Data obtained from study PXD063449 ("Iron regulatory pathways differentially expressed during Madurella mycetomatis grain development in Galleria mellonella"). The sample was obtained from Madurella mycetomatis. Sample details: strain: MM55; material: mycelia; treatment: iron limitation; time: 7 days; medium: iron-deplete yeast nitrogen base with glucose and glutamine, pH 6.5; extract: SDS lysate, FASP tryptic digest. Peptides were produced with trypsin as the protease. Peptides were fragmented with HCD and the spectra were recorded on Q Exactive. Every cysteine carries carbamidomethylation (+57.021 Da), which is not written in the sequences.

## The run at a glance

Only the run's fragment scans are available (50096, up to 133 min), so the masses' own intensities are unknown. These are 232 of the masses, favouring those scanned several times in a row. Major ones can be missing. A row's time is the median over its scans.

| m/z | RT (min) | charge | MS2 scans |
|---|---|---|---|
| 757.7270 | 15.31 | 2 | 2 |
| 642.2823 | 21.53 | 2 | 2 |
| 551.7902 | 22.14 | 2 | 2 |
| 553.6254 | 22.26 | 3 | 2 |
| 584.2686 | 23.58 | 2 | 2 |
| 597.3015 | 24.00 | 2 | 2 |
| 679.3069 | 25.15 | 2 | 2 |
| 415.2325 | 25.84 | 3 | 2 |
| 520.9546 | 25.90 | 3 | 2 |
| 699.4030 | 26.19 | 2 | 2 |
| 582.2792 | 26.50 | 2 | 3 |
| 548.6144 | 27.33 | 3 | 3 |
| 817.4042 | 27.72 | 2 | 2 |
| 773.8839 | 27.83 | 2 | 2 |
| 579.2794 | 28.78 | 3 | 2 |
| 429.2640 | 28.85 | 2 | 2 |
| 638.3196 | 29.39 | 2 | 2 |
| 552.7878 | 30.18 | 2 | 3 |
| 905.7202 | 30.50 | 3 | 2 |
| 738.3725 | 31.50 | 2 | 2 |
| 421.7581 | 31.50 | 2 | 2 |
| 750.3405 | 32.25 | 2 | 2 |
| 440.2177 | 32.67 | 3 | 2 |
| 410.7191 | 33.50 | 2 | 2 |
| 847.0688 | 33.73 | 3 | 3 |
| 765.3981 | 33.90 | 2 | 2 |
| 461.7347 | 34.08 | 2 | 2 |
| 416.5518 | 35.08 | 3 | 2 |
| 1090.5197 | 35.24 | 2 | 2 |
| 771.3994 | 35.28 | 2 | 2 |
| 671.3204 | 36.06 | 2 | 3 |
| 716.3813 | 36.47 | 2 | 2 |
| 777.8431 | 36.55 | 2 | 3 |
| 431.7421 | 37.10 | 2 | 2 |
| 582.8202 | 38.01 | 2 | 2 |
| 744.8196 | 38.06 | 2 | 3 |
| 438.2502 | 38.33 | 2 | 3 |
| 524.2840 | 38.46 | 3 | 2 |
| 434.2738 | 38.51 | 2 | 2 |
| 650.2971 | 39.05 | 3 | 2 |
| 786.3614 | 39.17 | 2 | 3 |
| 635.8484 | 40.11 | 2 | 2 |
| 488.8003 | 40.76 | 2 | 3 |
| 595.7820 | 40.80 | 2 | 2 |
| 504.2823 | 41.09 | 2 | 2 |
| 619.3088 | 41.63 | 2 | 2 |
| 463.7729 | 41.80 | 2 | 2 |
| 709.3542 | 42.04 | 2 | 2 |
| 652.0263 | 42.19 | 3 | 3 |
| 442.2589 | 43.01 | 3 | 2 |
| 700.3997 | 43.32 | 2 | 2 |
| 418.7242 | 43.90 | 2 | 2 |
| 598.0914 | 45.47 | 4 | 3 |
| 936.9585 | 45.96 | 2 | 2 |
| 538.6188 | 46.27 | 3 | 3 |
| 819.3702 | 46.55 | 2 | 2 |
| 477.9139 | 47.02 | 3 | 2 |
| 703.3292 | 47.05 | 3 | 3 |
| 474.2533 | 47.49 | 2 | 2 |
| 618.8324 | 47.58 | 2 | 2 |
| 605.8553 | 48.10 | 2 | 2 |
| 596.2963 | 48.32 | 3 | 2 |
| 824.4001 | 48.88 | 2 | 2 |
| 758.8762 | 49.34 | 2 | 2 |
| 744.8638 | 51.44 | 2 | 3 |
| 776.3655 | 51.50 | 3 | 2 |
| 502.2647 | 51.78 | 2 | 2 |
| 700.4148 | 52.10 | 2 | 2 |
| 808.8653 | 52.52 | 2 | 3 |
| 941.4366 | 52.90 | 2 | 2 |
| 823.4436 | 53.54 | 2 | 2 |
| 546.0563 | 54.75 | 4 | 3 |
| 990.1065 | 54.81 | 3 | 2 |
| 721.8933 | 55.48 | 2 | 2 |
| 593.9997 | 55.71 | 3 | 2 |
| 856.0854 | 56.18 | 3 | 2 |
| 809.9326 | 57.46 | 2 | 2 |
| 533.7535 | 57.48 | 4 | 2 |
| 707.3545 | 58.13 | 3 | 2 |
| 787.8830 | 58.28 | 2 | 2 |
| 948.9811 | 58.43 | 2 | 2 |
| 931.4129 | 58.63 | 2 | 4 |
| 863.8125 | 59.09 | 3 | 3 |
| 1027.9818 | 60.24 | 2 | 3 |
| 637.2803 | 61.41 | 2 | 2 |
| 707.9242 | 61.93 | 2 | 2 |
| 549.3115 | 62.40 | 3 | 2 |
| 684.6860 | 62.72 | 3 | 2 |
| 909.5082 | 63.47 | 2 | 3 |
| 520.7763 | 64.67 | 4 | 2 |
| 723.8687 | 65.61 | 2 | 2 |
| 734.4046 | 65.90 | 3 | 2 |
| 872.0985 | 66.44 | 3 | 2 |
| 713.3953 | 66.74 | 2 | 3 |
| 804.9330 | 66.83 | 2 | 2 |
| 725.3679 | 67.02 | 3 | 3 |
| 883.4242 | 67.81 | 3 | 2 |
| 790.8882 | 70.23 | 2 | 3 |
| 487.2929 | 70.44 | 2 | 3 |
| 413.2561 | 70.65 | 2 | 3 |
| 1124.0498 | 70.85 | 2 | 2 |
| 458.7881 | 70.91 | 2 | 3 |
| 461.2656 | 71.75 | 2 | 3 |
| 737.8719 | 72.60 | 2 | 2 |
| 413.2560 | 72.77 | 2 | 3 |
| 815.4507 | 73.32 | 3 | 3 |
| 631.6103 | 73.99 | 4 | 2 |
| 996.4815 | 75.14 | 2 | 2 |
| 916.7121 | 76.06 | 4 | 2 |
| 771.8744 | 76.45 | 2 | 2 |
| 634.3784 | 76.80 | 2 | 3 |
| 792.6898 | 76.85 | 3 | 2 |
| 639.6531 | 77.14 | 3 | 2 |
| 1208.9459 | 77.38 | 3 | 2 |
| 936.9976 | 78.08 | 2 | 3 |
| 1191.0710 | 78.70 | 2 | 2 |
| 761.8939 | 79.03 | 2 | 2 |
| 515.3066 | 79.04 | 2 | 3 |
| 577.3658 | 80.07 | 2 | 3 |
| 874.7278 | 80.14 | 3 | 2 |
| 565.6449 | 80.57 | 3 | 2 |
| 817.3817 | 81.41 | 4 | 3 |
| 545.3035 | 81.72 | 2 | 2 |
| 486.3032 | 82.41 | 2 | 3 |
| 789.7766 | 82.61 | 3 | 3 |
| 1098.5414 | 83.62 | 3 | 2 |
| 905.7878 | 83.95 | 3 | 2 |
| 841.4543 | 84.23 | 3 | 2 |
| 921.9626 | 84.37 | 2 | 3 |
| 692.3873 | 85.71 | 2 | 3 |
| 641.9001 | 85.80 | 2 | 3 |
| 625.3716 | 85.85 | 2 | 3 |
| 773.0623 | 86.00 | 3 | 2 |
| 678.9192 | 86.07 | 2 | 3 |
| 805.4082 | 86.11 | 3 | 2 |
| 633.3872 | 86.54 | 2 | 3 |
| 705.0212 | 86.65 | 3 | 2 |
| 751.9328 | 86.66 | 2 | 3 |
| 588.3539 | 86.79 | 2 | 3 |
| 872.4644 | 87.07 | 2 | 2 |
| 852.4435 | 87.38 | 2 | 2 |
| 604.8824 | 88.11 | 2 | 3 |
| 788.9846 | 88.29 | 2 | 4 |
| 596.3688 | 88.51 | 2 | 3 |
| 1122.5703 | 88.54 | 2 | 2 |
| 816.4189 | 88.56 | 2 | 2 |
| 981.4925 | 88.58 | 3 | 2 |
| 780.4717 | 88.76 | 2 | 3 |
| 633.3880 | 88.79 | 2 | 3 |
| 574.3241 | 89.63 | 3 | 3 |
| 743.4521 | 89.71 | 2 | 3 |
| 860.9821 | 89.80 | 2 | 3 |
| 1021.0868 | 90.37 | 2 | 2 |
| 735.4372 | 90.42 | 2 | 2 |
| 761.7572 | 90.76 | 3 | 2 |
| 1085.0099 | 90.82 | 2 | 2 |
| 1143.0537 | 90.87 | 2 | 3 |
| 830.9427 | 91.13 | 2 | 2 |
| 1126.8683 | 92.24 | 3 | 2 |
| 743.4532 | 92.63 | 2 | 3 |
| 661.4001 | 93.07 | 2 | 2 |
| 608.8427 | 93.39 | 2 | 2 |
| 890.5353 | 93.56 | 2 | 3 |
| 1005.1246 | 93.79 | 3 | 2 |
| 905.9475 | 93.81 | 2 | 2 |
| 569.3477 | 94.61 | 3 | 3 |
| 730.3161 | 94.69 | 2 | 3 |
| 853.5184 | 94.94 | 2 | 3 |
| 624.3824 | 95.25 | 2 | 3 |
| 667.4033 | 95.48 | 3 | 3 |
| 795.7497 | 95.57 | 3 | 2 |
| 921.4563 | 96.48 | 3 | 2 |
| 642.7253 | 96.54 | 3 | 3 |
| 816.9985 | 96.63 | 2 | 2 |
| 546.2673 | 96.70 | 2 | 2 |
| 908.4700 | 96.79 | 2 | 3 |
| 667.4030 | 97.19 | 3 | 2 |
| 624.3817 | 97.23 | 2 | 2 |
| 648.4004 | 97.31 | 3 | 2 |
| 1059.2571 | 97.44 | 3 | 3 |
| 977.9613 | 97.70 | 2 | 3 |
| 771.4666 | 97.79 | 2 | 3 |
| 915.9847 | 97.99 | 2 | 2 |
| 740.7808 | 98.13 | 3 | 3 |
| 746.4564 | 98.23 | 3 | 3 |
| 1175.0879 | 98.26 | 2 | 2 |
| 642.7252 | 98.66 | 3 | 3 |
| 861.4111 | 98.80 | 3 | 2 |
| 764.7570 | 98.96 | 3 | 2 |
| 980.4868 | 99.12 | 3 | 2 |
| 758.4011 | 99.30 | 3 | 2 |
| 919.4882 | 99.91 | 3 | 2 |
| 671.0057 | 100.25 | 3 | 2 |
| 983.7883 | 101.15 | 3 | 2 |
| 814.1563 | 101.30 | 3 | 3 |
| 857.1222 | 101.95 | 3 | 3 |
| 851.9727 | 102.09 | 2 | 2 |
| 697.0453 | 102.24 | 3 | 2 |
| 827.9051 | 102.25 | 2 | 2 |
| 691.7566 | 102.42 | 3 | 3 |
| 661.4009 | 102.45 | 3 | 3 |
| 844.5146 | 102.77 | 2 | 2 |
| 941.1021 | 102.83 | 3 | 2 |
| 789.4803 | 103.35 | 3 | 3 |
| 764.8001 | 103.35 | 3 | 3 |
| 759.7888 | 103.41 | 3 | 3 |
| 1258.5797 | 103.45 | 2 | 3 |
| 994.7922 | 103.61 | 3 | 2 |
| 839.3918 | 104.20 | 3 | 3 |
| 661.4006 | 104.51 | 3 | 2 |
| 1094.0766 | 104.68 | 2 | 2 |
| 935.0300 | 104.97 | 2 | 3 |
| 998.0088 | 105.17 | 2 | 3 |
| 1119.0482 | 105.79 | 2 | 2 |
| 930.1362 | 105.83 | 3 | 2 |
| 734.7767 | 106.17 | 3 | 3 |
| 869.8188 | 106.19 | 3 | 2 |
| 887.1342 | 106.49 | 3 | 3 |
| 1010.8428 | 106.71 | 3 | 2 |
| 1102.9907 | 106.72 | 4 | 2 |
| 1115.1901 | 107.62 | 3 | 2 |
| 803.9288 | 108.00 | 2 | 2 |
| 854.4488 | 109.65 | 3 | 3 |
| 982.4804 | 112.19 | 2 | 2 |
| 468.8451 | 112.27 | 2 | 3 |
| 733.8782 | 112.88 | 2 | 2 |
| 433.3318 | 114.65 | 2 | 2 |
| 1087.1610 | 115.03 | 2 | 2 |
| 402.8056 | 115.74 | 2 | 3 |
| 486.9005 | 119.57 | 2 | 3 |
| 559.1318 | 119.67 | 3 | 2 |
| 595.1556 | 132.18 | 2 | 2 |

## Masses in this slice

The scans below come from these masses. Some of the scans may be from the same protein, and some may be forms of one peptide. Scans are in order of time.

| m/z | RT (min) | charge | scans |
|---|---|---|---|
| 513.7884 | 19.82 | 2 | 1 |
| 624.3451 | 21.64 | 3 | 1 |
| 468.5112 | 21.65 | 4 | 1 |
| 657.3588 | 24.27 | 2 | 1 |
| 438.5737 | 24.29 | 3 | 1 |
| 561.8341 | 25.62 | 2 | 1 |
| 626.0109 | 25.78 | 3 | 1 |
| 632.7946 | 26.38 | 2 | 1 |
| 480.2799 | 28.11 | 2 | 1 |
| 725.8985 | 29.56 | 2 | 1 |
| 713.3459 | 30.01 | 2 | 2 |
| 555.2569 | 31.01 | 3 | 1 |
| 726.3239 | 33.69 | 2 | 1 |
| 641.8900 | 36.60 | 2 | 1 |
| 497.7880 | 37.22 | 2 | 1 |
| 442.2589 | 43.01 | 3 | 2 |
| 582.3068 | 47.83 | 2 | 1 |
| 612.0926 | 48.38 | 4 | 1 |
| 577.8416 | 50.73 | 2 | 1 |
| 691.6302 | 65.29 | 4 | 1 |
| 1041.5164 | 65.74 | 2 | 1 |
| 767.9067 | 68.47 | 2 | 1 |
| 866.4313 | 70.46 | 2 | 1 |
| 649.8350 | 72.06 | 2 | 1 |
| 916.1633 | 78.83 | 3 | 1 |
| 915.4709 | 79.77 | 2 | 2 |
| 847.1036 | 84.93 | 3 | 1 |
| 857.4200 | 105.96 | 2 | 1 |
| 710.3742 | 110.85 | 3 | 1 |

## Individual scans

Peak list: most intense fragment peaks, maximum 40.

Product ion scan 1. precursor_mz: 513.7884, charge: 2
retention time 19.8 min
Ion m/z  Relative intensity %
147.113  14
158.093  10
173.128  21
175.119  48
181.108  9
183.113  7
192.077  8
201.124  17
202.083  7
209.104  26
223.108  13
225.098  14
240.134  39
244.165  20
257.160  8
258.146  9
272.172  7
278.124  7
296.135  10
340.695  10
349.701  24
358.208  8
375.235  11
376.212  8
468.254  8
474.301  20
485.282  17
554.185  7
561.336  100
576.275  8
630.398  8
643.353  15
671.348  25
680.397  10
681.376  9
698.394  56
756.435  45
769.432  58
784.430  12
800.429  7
Plausible peptides: {"GSIAHSVTVR": "99%"}
Source protein: Histidine biosynthesis trifunctional protein (MMYC01_200624, A0A175WIR1)
Fragment matches: {"158.09": "y1-NH3", "173.13": "internal-SI-CO", "175.12": "y1", "181.11": "internal-AH-CO", "183.11": "internal-SI-H2O", "201.12": "internal-SI", "209.10": "internal-AH", "225.10": "internal-HS", "240.13": "b3-H2O", "257.16": "y2-NH3", "258.15": "b3", "278.12": "internal-AHS-H2O", "296.14": "internal-AHS", "340.70": "y6-H2O 2+", "349.70": "y6 2+", "358.21": "y3-NH3", "375.24": "y3", "376.21": "y7-H2O 2+", "474.30": "y4", "485.28": "y9 2+", "561.34": "y5", "681.38": "y6-NH3", "698.39": "y6", "769.43": "y7"}

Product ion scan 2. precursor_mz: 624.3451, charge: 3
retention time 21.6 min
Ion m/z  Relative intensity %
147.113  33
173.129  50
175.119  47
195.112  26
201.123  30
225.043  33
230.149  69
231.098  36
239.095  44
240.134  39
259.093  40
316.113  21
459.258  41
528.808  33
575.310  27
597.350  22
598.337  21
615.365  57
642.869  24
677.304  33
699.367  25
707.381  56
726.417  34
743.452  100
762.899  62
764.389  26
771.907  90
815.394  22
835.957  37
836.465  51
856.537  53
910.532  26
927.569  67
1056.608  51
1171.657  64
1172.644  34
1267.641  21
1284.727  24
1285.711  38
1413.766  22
Plausible peptides: {"VTKEELDEALKRPSQK": "99%"}
Source protein: Histidine biosynthesis trifunctional protein (MMYC01_200624, A0A175WIR1)
Fragment matches: {"147.11": "y1", "173.13": "a2", "201.12": "b2", "230.15": "internal-TK", "231.10": "internal-EE-CO", "259.09": "internal-EE", "316.11": "internal-DEA", "459.26": "y4", "528.81": "y9 2+", "597.35": "y5-H2O", "598.34": "y5-NH3", "615.37": "y5", "642.87": "y11 2+", "707.38": "y12 2+", "726.42": "y6-NH3", "743.45": "y6", "762.90": "y13-H2O 2+", "771.91": "y13 2+", "835.96": "y14 2+", "836.47": "y14 2+ isotope", "856.54": "y7", "910.53": "y8-NH3", "927.57": "y8", "1056.61": "y9", "1171.66": "y10", "1284.73": "y11", "1413.77": "y12"}

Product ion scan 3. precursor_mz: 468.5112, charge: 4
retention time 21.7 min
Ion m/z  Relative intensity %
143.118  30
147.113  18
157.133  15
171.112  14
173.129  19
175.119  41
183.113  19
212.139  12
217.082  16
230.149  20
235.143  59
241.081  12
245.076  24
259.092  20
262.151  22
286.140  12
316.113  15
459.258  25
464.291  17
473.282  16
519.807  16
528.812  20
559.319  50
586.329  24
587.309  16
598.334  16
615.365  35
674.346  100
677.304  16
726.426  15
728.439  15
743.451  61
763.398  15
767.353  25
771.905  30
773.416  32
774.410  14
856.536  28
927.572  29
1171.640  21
Same neutral mass as scan 2, in a different charge state and at about the same time. Recurring here: that scan's y4, y5, y6, y7, y8, y9 2+, y10 and y13 2+.
Plausible peptides: {"VTKEELDEALKRPSQK": "99%"}
Source protein: Histidine biosynthesis trifunctional protein (MMYC01_200624, A0A175WIR1)
Fragment matches: {"147.11": "y1", "173.13": "a2", "183.11": "b2-H2O", "212.14": "internal-TK-H2O", "217.08": "internal-DE-CO", "230.15": "internal-TK", "241.08": "internal-EE-H2O", "245.08": "internal-DE", "259.09": "internal-EE", "316.11": "internal-DEA", "459.26": "y4", "464.29": "y8 2+", "519.81": "y9-H2O 2+", "528.81": "y9 2+", "586.33": "y10 2+", "587.31": "b5", "598.33": "y5-NH3", "615.37": "y5", "726.43": "y6-NH3", "743.45": "y6", "763.40": "y13-NH3 2+", "771.91": "y13 2+", "856.54": "y7", "927.57": "y8", "1171.64": "y10"}

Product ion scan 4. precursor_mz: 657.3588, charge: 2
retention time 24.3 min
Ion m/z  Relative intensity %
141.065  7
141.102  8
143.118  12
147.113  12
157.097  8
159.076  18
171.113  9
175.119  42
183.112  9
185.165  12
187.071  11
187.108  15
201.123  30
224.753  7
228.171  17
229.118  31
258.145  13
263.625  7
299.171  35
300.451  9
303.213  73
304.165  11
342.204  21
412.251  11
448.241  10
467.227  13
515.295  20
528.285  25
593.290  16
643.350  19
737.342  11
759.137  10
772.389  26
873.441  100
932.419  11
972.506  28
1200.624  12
Plausible peptides: {"LDLVTEQPDKR": "99%"}
Source protein: GTP-binding protein ypt5 (MMYC01_200347, A0A175WHG8)
Fragment matches: {"175.12": "y1", "201.12": "a2", "229.12": "b2", "303.21": "y2", "342.20": "b3", "515.30": "y4", "643.35": "y5", "772.39": "y6", "873.44": "y7", "972.51": "y8", "1200.62": "y10"}

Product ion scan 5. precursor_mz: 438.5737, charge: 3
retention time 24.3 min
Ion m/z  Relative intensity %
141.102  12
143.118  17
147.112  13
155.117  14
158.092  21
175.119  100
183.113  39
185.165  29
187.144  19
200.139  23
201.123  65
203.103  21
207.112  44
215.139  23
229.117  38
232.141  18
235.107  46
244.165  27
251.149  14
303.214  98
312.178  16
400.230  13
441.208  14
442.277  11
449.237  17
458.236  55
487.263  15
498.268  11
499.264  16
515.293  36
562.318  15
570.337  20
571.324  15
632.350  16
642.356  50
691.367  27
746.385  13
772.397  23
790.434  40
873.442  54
Same neutral mass as scan 4, in a different charge state and at about the same time. The peaks in common include scan 4's b2, y1, y2, y4, y6 and y7.
Plausible peptides: {"LDLVTEQPDKR": "99%"}
Source protein: GTP-binding protein ypt5 (MMYC01_200347, A0A175WHG8)
Fragment matches: {"158.09": "y1-NH3", "175.12": "y1", "201.12": "a2", "229.12": "b2", "303.21": "y2", "400.23": "y3-H2O", "498.27": "y4-NH3", "515.29": "y4", "772.40": "y6", "873.44": "y7"}

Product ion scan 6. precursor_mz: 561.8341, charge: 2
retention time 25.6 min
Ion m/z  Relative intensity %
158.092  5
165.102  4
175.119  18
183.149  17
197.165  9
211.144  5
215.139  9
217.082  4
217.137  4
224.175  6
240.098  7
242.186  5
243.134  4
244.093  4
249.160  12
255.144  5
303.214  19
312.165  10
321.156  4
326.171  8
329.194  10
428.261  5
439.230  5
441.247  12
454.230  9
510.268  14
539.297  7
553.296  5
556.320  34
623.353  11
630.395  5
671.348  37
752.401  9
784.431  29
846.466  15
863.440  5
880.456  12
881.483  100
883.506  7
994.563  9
Plausible peptides: {"KLPLDQVGPR": "99%"}
Source protein: GTP-binding protein ypt5 (MMYC01_200347, A0A175WHG8)
Fragment matches: {"158.09": "y1-NH3", "175.12": "y1", "183.15": "internal-LP-CO", "211.14": "internal-LP", "224.18": "b2-H2O", "242.19": "b2", "244.09": "internal-DQ", "255.14": "y2-NH3", "312.17": "y3-NH3", "326.17": "internal-PLD", "329.19": "y3", "428.26": "y4", "441.25": "y8 2+", "454.23": "internal-PLDQ", "539.30": "y5-NH3", "553.30": "internal-PLDQV", "556.32": "y5", "671.35": "y6", "784.43": "y7", "881.48": "y8", "994.56": "y9"}
Likely interfering peptide: LEQEIATYR/2 at m/z 561.79, with b2 243.13, y3 439.23, y4 510.27, y5 623.35, y7 880.46

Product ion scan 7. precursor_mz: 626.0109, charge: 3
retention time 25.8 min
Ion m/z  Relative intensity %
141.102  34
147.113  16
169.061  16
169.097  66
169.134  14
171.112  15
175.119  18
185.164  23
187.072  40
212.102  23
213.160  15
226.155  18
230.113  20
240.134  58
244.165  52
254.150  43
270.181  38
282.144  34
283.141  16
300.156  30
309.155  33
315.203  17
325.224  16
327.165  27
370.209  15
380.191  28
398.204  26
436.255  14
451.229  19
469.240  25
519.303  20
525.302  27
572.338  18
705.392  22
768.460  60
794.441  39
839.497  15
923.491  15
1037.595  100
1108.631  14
Plausible peptides: {"EGIAPAASAAPTAPVKEAPK": "99%"}
Source protein: Histidine biosynthesis trifunctional protein (MMYC01_200624, A0A175WIR1)
Fragment matches: {"147.11": "y1", "169.06": "b2-H2O", "187.07": "b2", "212.10": "internal-AAS-H2O", "226.16": "y2-H2O", "230.11": "internal-AAS", "240.13": "internal-APA", "244.17": "y2", "282.14": "b3-H2O", "300.16": "b3", "315.20": "y3", "325.22": "internal-PVK", "327.17": "internal-PAAS", "398.20": "internal-PAASA", "469.24": "internal-PAASAA", "519.30": "y10 2+", "525.30": "internal-PVKEA", "572.34": "y5", "768.46": "y7", "839.50": "y8", "1037.60": "y10", "1108.63": "y11"}

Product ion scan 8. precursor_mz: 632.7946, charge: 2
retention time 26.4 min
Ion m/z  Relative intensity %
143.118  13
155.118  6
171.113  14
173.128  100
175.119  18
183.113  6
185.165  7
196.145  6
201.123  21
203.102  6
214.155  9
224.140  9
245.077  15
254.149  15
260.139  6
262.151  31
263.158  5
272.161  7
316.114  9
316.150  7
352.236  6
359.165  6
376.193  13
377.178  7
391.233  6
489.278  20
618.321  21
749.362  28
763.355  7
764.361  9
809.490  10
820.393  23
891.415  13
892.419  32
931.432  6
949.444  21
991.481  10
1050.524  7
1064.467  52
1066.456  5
Plausible peptides: {"TVDEAMEISNR": "99%"}
Source protein: Histidine biosynthesis trifunctional protein (MMYC01_200624, A0A175WIR1)
Fragment matches: {"173.13": "a2", "175.12": "y1", "183.11": "b2-H2O", "201.12": "b2", "245.08": "internal-DE", "316.11": "internal-DEA", "316.15": "b3", "359.17": "y3-NH3", "376.19": "y3", "489.28": "y4", "618.32": "y5", "749.36": "y6", "820.39": "y7", "931.43": "y8-H2O", "949.44": "y8", "1064.47": "y9"}

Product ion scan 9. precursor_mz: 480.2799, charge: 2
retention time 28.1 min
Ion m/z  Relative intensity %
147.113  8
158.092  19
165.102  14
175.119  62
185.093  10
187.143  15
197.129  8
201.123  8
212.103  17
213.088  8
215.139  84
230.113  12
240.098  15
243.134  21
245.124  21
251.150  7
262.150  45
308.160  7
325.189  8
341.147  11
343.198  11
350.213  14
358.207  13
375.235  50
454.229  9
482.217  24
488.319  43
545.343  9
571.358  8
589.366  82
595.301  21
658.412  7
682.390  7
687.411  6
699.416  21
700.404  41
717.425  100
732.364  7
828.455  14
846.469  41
Plausible peptides: {"LEQTLLSR": "99%"}
Source protein: Histidine biosynthesis trifunctional protein (MMYC01_200624, A0A175WIR1)
Fragment matches: {"158.09": "y1-NH3", "175.12": "y1", "201.12": "internal-LS", "212.10": "internal-QT-H2O", "215.14": "a2", "230.11": "internal-QT", "243.13": "b2", "245.12": "y2-NH3", "262.15": "y2", "343.20": "a3", "350.21": "y6-H2O 2+", "358.21": "y3-NH3", "375.24": "y3", "454.23": "b4-H2O", "488.32": "y4", "571.36": "y5-H2O", "589.37": "y5", "699.42": "y6-H2O", "700.40": "y6-NH3", "717.43": "y6", "828.46": "y7-H2O", "846.47": "y7"}

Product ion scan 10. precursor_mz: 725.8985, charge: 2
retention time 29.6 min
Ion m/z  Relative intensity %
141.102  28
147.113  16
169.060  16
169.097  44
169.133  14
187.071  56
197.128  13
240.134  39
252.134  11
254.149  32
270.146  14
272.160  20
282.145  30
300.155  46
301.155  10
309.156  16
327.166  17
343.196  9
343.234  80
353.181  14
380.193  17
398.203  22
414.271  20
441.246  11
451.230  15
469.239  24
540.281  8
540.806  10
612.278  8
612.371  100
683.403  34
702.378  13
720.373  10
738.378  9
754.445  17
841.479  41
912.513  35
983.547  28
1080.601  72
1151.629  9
Relative to scan 7, this peptide measures about 425.23 Da lighter. Shared peaks include scan 7's b2, b3 and y1. Moved by the same mass: scan 7's y7 to 343.23 (y3 here), y8 to 414.27 (y4 here), y10 to 612.37 (y6 here), y11 to 683.40 (y7 here).
Plausible peptides: {"EGIAPAASAAPTAPVK": "99%"}
Source protein: Histidine biosynthesis trifunctional protein (MMYC01_200624, A0A175WIR1)
Fragment matches: {"141.10": "internal-AP-CO", "147.11": "y1", "169.06": "b2-H2O", "169.10": "internal-AP", "169.13": "internal-PV-CO", "187.07": "b2", "197.13": "internal-PV", "240.13": "internal-APA", "252.13": "internal-APT-H2O", "270.15": "internal-APT", "272.16": "a3", "282.15": "b3-H2O", "300.16": "b3", "327.17": "internal-PAAS", "343.23": "y3", "353.18": "b4-H2O", "398.20": "internal-PAASA", "414.27": "y4", "469.24": "internal-PAASAA", "540.81": "y12 2+", "612.37": "y6", "683.40": "y7", "754.45": "y8", "841.48": "y9", "912.51": "y10", "983.55": "y11", "1080.60": "y12"}

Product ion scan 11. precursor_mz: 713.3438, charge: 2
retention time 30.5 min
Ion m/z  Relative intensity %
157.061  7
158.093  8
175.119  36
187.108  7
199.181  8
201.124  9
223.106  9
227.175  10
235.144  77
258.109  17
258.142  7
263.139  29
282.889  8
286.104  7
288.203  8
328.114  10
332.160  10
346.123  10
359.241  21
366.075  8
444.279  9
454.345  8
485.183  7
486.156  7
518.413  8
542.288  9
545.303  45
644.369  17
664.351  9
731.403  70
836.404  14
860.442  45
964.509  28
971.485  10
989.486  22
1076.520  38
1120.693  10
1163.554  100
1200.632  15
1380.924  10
Plausible peptides: {"VYSSEESVGEALR": "99%"}
Source protein: Histidine biosynthesis trifunctional protein (MMYC01_200624, A0A175WIR1)
Fragment matches: {"158.09": "y1-NH3", "175.12": "y1", "187.11": "internal-SV", "235.14": "a2", "258.11": "internal-GEA", "263.14": "b2", "288.20": "y2", "328.11": "internal-SEE-H2O", "332.16": "b3-H2O", "346.12": "internal-SEE", "359.24": "y3", "545.30": "y5", "644.37": "y6", "731.40": "y7", "860.44": "y8", "971.49": "y9-H2O", "989.49": "y9", "1076.52": "y10", "1163.55": "y11"}

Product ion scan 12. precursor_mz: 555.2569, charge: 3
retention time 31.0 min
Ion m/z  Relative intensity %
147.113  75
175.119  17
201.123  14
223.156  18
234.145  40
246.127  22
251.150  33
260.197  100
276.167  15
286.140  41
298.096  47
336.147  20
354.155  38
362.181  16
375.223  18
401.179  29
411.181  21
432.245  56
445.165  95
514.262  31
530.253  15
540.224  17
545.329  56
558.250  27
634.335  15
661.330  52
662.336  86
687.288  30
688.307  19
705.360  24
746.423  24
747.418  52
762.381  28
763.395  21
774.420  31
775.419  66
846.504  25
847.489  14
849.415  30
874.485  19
Plausible peptides: {"FCHLEQSGCLGDLK": "99%"}
Source protein: Histidine biosynthesis trifunctional protein (MMYC01_200624, A0A175WIR1)
Fragment matches: {"147.11": "y1", "260.20": "y2", "286.14": "internal-LGD", "375.22": "y3", "411.18": "internal-CHL", "432.25": "y4", "445.17": "b3", "530.25": "a4", "540.22": "internal-CHLE", "545.33": "y5", "558.25": "b4", "687.29": "b5", "705.36": "y6", "762.38": "y7", "849.42": "y8"}
Likely interfering peptide: REDLFIVSK/2 at m/z 553.81, with y2 234.15, b3 401.18, b4 514.26, b5 661.33, b6 774.42

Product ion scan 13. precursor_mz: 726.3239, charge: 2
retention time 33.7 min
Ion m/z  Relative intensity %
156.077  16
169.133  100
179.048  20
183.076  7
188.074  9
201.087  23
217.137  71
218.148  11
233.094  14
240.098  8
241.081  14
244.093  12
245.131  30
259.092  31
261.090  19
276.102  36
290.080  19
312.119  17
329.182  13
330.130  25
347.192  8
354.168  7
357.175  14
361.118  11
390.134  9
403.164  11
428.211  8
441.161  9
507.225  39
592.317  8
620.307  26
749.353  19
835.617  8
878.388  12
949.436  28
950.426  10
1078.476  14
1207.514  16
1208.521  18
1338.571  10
Plausible peptides: {"IMEEAEELCEAK": "99%"}
Source protein: Histidine biosynthesis trifunctional protein (MMYC01_200624, A0A175WIR1)
Fragment matches: {"217.14": "a2", "218.15": "y2", "245.13": "b2", "312.12": "internal-EEA-H2O", "329.18": "y3-H2O", "330.13": "internal-EEA", "347.19": "y3", "361.12": "internal-CEA", "390.13": "internal-MEE", "403.16": "internal-ELC", "507.23": "y4", "620.31": "y5", "749.35": "y6", "878.39": "y7", "949.44": "y8", "1078.48": "y9", "1207.51": "y10", "1208.52": "y10 isotope", "1338.57": "y11"}

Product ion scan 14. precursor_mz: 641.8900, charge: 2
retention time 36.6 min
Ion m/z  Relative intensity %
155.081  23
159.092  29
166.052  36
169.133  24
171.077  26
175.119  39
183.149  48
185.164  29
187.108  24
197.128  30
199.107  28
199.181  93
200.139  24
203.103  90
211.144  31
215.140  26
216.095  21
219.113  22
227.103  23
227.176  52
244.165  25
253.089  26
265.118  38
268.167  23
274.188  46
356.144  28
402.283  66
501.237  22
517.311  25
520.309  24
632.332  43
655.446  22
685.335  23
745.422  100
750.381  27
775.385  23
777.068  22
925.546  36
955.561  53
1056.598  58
Plausible peptides: {"IITPIIDDVRK": "99%"}
Source protein: Histidine biosynthesis trifunctional protein (MMYC01_200624, A0A175WIR1)
Fragment matches: {"199.18": "a2", "227.18": "b2", "402.28": "y3", "517.31": "y4", "632.33": "y5", "745.42": "y6", "955.56": "y8", "1056.60": "y9"}

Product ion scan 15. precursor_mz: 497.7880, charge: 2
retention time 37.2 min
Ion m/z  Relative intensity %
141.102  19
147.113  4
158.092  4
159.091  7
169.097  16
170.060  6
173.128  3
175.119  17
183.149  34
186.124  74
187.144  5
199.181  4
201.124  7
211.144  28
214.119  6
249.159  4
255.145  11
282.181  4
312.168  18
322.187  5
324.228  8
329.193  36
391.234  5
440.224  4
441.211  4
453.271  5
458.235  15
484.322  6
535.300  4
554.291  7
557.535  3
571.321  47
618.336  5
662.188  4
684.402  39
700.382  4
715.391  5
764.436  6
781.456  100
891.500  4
Plausible peptides: unassigned

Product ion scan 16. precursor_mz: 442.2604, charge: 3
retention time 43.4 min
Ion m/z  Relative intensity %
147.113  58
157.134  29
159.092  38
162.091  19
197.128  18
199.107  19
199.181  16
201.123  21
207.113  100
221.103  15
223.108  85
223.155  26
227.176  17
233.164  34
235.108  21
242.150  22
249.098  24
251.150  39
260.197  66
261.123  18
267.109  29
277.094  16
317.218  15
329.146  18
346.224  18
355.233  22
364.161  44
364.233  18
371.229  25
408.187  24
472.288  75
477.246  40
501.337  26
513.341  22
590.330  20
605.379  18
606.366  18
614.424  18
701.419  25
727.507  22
Plausible peptides: {"YAPEHLILQLK": "99%"}
Source protein: Histidine biosynthesis trifunctional protein (MMYC01_200624, A0A175WIR1)
Fragment matches: {"147.11": "y1", "207.11": "a2", "235.11": "b2", "260.20": "y2", "355.23": "internal-ILQ", "364.16": "internal-PEH", "364.23": "internal-HLI", "371.23": "y3-NH3", "477.25": "internal-PEHL", "501.34": "y4", "590.33": "internal-PEHLI", "614.42": "y5", "727.51": "y6"}

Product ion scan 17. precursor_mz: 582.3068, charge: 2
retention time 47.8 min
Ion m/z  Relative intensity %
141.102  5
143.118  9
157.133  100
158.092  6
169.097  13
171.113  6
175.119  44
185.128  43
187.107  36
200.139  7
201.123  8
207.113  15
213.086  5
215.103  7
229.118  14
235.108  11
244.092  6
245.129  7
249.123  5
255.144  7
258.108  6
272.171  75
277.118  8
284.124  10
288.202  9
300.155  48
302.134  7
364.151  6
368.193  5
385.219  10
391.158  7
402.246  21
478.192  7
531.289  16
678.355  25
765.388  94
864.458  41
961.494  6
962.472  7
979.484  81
Plausible peptides: {"AIDVSFENIR": "99%"}
Source protein: Histidine biosynthesis trifunctional protein (MMYC01_200624, A0A175WIR1)
Fragment matches: {"157.13": "a2", "158.09": "y1-NH3", "169.10": "internal-VS-H2O", "175.12": "y1", "185.13": "b2", "187.11": "internal-VS", "201.12": "internal-ID-CO", "207.11": "internal-SF-CO", "215.10": "internal-DV", "229.12": "internal-ID", "235.11": "internal-SF", "244.09": "internal-EN", "249.12": "internal-FE-CO", "277.12": "internal-FE", "284.12": "internal-DVS-H2O", "288.20": "y2", "300.16": "b3", "302.13": "internal-DVS", "364.15": "internal-SFE", "385.22": "y3-NH3", "391.16": "internal-FEN", "402.25": "y3", "478.19": "internal-SFEN", "531.29": "y4", "678.36": "y5", "765.39": "y6", "864.46": "y7", "979.48": "y8"}

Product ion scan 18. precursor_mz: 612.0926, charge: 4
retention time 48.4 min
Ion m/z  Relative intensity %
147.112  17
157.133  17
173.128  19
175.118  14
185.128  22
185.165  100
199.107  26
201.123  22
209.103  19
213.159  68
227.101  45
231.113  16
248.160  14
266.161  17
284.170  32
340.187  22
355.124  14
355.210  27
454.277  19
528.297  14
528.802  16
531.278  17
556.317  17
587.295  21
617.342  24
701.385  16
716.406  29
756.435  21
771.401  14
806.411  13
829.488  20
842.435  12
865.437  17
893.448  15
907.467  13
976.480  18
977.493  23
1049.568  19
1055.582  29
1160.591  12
Plausible peptides: {"IVIASPPRPDGSVTPEIVYVAHK": "90%"}
Source protein: Histidine biosynthesis trifunctional protein (MMYC01_200624, A0A175WIR1)
Fragment matches: {"147.11": "y1", "157.13": "internal-IA-CO", "173.13": "internal-VT-CO", "185.13": "internal-IA", "185.17": "a2", "199.11": "internal-TP", "201.12": "internal-VT", "209.10": "internal-AH", "213.16": "b2", "227.10": "internal-PE", "266.16": "y2-H2O", "284.17": "y2", "340.19": "internal-PEI", "355.21": "y3", "454.28": "y4", "528.30": "y9 2+", "528.80": "y9 2+ isotope", "617.34": "y5", "701.39": "internal-PEIVYV", "716.41": "y6", "806.41": "y15 2+", "829.49": "y7", "1055.58": "y9"}

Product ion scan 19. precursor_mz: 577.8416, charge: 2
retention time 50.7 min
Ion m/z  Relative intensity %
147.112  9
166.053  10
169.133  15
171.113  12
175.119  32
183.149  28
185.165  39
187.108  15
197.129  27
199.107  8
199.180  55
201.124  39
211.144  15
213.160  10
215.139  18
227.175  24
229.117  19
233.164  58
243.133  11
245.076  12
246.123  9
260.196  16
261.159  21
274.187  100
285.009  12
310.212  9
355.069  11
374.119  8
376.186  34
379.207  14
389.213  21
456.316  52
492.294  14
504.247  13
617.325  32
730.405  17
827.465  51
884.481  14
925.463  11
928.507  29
Compared with scan 14, this peptide measures about 128.10 Da lighter. Recurring here: that scan's b2. Moved by the same mass: scan 14's y3 to 274.19 (y2 here), y4 to 389.21 (y3 here), y6 to 617.33 (y5 here), y8 to 827.47 (y7 here), y9 to 928.51 (y8 here).
Plausible peptides: {"IITPIIDDVR": "99%"}
Source protein: Histidine biosynthesis trifunctional protein (MMYC01_200624, A0A175WIR1)
Fragment matches: {"171.11": "internal-TP-CO", "175.12": "y1", "183.15": "internal-PI-CO", "197.13": "internal-IT-H2O", "199.11": "internal-TP", "199.18": "a2", "201.12": "internal-ID-CO", "211.14": "internal-PI", "215.14": "internal-IT", "227.18": "b2", "229.12": "internal-ID", "274.19": "y2", "310.21": "b3-H2O", "389.21": "y3", "617.33": "y5", "730.41": "y6", "827.47": "y7", "928.51": "y8"}

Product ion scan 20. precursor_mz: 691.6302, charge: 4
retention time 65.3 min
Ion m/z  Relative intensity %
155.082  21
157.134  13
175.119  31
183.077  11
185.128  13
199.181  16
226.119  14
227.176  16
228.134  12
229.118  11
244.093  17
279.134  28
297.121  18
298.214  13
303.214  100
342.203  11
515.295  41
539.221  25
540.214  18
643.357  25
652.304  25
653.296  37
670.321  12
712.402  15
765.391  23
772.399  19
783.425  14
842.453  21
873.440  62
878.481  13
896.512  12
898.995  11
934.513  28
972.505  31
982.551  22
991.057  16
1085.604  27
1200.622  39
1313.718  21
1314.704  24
Relative to scan 4, this peptide measures about 1449.79 Da heavier. Shared peaks include scan 4's y1, y2, y4, y5, y6, y7, y8 and y10.
Plausible peptides: {"QANENIIIALAGNKLDLVTEQPDKR": "99%"}
Source protein: GTP-binding protein ypt5 (MMYC01_200347, A0A175WHG8)
Fragment matches: {"157.13": "internal-IA-CO", "175.12": "y1", "183.08": "b2-NH3", "185.13": "internal-IA", "199.18": "internal-II-CO", "226.12": "internal-QP", "227.18": "internal-II", "228.13": "internal-NI", "229.12": "internal-LD", "244.09": "internal-NE", "297.12": "b3-NH3", "298.21": "internal-IIA", "303.21": "y2", "342.20": "internal-LDL", "515.30": "y4", "539.22": "b5-H2O", "540.21": "b5-NH3", "643.36": "y5", "652.30": "b6-H2O", "653.30": "b6-NH3", "670.32": "b6", "712.40": "y12-H2O 2+", "765.39": "b7-H2O", "772.40": "y6", "842.45": "y15 2+", "873.44": "y7", "878.48": "b8-H2O", "896.51": "b17 2+", "899.00": "y16 2+", "934.51": "y17 2+", "972.51": "y8", "982.55": "y18-NH3 2+", "991.06": "y18 2+", "1085.60": "y9", "1200.62": "y10", "1313.72": "y11"}

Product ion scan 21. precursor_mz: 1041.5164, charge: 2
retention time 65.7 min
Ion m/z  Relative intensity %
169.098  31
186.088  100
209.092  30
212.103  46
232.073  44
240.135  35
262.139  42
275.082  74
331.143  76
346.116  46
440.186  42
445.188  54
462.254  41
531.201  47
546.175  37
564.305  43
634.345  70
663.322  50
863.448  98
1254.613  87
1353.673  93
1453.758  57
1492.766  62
Plausible peptides: {"NANCAVVVYDITQATSLDK": "90%"}
Source protein: GTP-binding protein ypt5 (MMYC01_200347, A0A175WHG8)
Fragment matches: {"186.09": "b2", "232.07": "internal-CA", "262.14": "y2", "275.08": "internal-NC", "331.14": "internal-CAV", "346.12": "internal-ANC", "445.19": "internal-NCAV", "462.25": "y4", "531.20": "b5", "634.35": "y6", "863.45": "y8", "1254.61": "y11", "1353.67": "y12"}

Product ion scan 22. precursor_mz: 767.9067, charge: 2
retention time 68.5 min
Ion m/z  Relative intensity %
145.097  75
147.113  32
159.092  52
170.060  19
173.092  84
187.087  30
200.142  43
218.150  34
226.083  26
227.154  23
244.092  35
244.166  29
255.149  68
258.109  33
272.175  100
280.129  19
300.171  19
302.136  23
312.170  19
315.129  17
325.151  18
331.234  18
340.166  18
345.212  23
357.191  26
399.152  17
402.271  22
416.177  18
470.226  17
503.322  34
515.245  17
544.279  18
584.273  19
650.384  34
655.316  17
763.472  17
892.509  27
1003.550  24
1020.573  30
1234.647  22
Plausible peptides: {"TAENVQELFTAIAK": "99%"}
Source protein: GTP-binding protein ypt5 (MMYC01_200347, A0A175WHG8)
Fragment matches: {"145.10": "a2", "147.11": "y1", "173.09": "b2", "218.15": "y2", "226.08": "internal-EN-H2O", "244.09": "internal-EN", "258.11": "internal-QE", "302.14": "b3", "315.13": "internal-AEN", "331.23": "y3", "399.15": "b4-NH3", "402.27": "y4", "416.18": "b4", "503.32": "y5", "515.25": "b5", "650.38": "y6", "763.47": "y7", "892.51": "y8", "1003.55": "y9-NH3", "1020.57": "y9"}

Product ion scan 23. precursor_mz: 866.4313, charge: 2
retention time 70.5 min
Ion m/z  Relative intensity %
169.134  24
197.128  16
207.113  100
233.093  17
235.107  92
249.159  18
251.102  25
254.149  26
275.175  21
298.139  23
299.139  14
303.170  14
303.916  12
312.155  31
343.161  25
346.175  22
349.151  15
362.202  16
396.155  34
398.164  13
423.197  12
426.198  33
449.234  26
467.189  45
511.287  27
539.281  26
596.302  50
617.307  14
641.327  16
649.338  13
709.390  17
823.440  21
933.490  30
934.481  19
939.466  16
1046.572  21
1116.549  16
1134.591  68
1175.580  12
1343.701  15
Plausible peptides: {"AYYSLPVDNLFSNTK": "99%"}
Source protein: NADH-ubiquinone oxidoreductase chain 5 (nad5, I6NQZ3)
Fragment matches: {"169.13": "internal-PV-CO", "197.13": "internal-PV", "207.11": "a2", "233.09": "internal-YS-H2O", "235.11": "b2", "251.10": "internal-YS", "312.16": "internal-PVD", "343.16": "internal-DNL", "349.15": "internal-FSN", "362.20": "y3", "398.16": "b3", "426.20": "internal-PVDN", "449.23": "y4", "467.19": "b4-H2O", "539.28": "internal-PVDNL", "596.30": "y5", "709.39": "y6", "823.44": "y7", "1116.55": "y10-H2O", "1134.59": "y10"}

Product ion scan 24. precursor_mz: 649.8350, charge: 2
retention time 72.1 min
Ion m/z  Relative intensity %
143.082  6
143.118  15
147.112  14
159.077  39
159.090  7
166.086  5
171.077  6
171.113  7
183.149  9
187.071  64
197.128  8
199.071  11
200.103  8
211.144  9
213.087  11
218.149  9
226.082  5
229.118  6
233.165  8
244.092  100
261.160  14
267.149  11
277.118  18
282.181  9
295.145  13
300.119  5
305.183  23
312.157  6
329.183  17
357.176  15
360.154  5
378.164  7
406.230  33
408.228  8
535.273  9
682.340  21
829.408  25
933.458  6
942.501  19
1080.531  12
Plausible peptides: {"DAGLLFFETSAK": "99%"}
Source protein: GTP-binding protein ypt5 (MMYC01_200347, A0A175WHG8)
Fragment matches: {"143.12": "internal-GL-CO", "147.11": "y1", "159.08": "a2", "171.11": "internal-GL", "187.07": "b2", "218.15": "y2", "226.08": "b3-H2O", "233.17": "internal-LF-CO", "244.09": "b3", "261.16": "internal-LF", "267.15": "internal-FF-CO", "277.12": "internal-FE", "295.15": "internal-FF", "305.18": "y3", "329.18": "a4", "357.18": "b4", "360.15": "internal-FET-H2O", "378.16": "internal-FET", "406.23": "y4", "408.23": "internal-LFF", "535.27": "y5", "682.34": "y6", "829.41": "y7", "942.50": "y8"}

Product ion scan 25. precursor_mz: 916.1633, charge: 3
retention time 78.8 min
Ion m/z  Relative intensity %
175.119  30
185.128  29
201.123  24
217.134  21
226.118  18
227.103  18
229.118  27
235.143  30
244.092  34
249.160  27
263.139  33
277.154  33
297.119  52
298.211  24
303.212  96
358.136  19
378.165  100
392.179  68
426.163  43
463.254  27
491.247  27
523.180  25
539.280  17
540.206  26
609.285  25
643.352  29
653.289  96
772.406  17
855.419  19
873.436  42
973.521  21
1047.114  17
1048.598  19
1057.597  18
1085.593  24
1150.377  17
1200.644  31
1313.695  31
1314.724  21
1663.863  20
Against scan 20, the neutral mass is about 17.02 Da lighter. Shared peaks include that scan's y1, y2, y5, y6, y7, y9 and y11. Shifted by that mass: that scan's b6 to 653.29.
Plausible peptides: {"[Gln->pyro-Glu]-QANENIIIALAGNKLDLVTEQPDKR": "99%"}
Source protein: GTP-binding protein ypt5 (MMYC01_200347, A0A175WHG8)
Fragment matches: {"175.12": "y1", "185.13": "internal-IA", "201.12": "internal-VT", "226.12": "internal-QP", "229.12": "internal-LD", "244.09": "internal-NE", "297.12": "b3", "298.21": "internal-IIA", "303.21": "y2", "358.14": "internal-NEN", "426.16": "b4", "523.18": "b5-NH3", "540.21": "b5", "643.35": "y5", "653.29": "b6", "772.41": "y6", "855.42": "y7-H2O", "873.44": "y7", "1085.59": "y9", "1313.70": "y11"}

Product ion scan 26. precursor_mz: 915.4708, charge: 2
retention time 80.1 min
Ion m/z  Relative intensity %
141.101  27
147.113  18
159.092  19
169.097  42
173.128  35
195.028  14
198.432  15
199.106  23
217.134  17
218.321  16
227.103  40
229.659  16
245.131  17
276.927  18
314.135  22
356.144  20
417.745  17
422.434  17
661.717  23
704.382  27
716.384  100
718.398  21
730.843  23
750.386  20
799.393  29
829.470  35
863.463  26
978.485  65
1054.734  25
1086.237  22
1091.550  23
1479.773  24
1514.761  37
Plausible peptides: {"APFPESLMQLPEETIK": "90%"}
Source protein: Histidine biosynthesis trifunctional protein (MMYC01_200624, A0A175WIR1)
Fragment matches: {"141.10": "a2", "147.11": "y1", "169.10": "b2", "314.14": "internal-PES", "356.14": "internal-PEE", "716.38": "y6", "829.47": "y7", "1514.76": "y13"}

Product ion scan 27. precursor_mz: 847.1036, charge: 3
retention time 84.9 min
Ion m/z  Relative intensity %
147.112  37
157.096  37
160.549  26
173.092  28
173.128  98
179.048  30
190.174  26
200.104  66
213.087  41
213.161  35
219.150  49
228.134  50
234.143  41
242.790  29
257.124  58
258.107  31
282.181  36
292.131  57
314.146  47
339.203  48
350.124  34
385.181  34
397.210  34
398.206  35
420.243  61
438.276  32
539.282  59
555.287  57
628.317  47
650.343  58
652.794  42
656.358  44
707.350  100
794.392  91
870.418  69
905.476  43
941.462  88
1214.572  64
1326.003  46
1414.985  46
Plausible peptides: {"VGAESIVLAGGAQAVAAMAYGTESVSK with an M+2 precursor": "90%"}
Source protein: Histidine biosynthesis trifunctional protein (MMYC01_200624, A0A175WIR1)
Fragment matches: {"147.11": "y1", "157.10": "b2", "228.13": "b3", "234.14": "y2", "257.12": "internal-GAQ", "258.11": "internal-GAE", "292.13": "internal-AYG", "314.15": "internal-GGAQ", "420.24": "y4", "539.28": "b6-H2O", "650.34": "y6", "656.36": "b7", "707.35": "y7", "870.42": "y8", "941.46": "y9", "1214.57": "y12"}

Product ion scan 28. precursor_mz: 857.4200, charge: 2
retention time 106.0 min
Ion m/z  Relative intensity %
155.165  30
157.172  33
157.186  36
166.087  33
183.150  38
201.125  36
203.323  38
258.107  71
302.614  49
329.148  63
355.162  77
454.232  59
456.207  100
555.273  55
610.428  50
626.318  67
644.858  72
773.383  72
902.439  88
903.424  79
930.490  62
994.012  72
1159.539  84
Plausible peptides: {"TPQEVAFEAADLIYF": "99%"}
Source protein: Histidine biosynthesis trifunctional protein (MMYC01_200624, A0A175WIR1)
Fragment matches: {"166.09": "y1", "258.11": "internal-QE", "329.15": "y2", "355.16": "internal-PQE", "454.23": "internal-PQEV", "456.21": "b4", "555.27": "b5", "626.32": "b6", "773.38": "b7", "902.44": "b8", "1159.54": "b11"}

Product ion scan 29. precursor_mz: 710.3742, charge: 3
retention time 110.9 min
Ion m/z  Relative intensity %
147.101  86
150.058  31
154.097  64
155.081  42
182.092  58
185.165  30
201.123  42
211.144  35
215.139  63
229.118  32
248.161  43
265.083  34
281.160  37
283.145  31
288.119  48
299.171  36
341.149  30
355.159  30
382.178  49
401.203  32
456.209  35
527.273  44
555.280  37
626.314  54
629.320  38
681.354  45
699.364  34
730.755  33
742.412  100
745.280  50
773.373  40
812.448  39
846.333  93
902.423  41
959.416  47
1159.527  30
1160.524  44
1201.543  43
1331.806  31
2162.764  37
Plausible peptides: {"TPQEVAFEAADLIYFALTK with an M+2 precursor": "90%"}
Source protein: Histidine biosynthesis trifunctional protein (MMYC01_200624, A0A175WIR1)
Fragment matches: {"248.16": "y2", "299.17": "a3", "355.16": "internal-PQE", "382.18": "internal-YFA", "456.21": "b4", "555.28": "b5", "626.31": "b6", "742.41": "y6", "902.42": "b8", "1159.53": "b11", "1160.52": "b11 isotope"}

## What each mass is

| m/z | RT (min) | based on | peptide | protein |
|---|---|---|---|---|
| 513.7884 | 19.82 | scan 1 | GSIAHSVTVR | Histidine biosynthesis trifunctional protein (A0A175WIR1) |
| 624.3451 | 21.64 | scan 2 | VTKEELDEALKRPSQK | Histidine biosynthesis trifunctional protein (A0A175WIR1) |
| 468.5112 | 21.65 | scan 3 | VTKEELDEALKRPSQK | Histidine biosynthesis trifunctional protein (A0A175WIR1) |
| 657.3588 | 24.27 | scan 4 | LDLVTEQPDKR | GTP-binding protein ypt5 (A0A175WHG8) |
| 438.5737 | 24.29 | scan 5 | LDLVTEQPDKR | GTP-binding protein ypt5 (A0A175WHG8) |
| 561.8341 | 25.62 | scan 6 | KLPLDQVGPR | GTP-binding protein ypt5 (A0A175WHG8) |
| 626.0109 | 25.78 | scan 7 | EGIAPAASAAPTAPVKEAPK | Histidine biosynthesis trifunctional protein (A0A175WIR1) |
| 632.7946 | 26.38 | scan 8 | TVDEAMEISNR | Histidine biosynthesis trifunctional protein (A0A175WIR1) |
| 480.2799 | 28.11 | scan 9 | LEQTLLSR | Histidine biosynthesis trifunctional protein (A0A175WIR1) |
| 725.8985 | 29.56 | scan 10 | EGIAPAASAAPTAPVK | Histidine biosynthesis trifunctional protein (A0A175WIR1) |
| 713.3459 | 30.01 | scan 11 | VYSSEESVGEALR | Histidine biosynthesis trifunctional protein (A0A175WIR1) |
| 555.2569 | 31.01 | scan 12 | FCHLEQSGCLGDLK | Histidine biosynthesis trifunctional protein (A0A175WIR1) |
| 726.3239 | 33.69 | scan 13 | IMEEAEELCEAK | Histidine biosynthesis trifunctional protein (A0A175WIR1) |
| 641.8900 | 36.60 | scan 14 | IITPIIDDVRK | Histidine biosynthesis trifunctional protein (A0A175WIR1) |
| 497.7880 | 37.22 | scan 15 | not assigned | - |
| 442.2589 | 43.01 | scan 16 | YAPEHLILQLK | Histidine biosynthesis trifunctional protein (A0A175WIR1) |
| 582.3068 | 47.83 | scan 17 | AIDVSFENIR | Histidine biosynthesis trifunctional protein (A0A175WIR1) |
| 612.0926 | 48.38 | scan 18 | IVIASPPRPDGSVTPEIVYVAHK | Histidine biosynthesis trifunctional protein (A0A175WIR1) |
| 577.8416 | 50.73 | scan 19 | IITPIIDDVR | Histidine biosynthesis trifunctional protein (A0A175WIR1) |
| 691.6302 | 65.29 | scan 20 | QANENIIIALAGNKLDLVTEQPDKR | GTP-binding protein ypt5 (A0A175WHG8) |
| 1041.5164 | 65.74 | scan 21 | NANCAVVVYDITQATSLDK | GTP-binding protein ypt5 (A0A175WHG8) |
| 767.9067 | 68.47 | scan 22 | TAENVQELFTAIAK | GTP-binding protein ypt5 (A0A175WHG8) |
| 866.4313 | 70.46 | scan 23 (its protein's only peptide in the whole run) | AYYSLPVDNLFSNTK | nad5 (rests on one peptide) |
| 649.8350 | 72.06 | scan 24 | DAGLLFFETSAK | GTP-binding protein ypt5 (A0A175WHG8) |
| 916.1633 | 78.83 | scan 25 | [Gln->pyro-Glu]-QANENIIIALAGNKLDLVTEQPDKR | GTP-binding protein ypt5 (A0A175WHG8) |
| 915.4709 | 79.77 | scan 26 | APFPESLMQLPEETIK | Histidine biosynthesis trifunctional protein (A0A175WIR1) |
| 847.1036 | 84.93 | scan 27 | VGAESIVLAGGAQAVAAMAYGTESVSK with an M+2 precursor | Histidine biosynthesis trifunctional protein (A0A175WIR1) |
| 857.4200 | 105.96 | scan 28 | TPQEVAFEAADLIYF | Histidine biosynthesis trifunctional protein (A0A175WIR1) |
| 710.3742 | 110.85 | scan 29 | TPQEVAFEAADLIYFALTK with an M+2 precursor | Histidine biosynthesis trifunctional protein (A0A175WIR1) |

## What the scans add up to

- Scans 1, 2, 3, 7, 8, 9, 10, 11, 12, 13, 14, 16, 17, 18, 19, 26, 27, 28 and 29: 18 peptides of Histidine biosynthesis trifunctional protein (MMYC01_200624, A0A175WIR1). These scans cover residues 224-236, 284-297, 302-309, 333-363, 400-419, 436-451, 459-469, 495-520, 582-631, 732-741 and 744-765 of its 864 residues.
- Scans 4, 5, 6, 20, 21, 22, 24 and 25: 6 peptides of GTP-binding protein ypt5 (MMYC01_200347, A0A175WHG8). These scans cover residues 91-109, 120-144 and 157-192 of its 219 residues.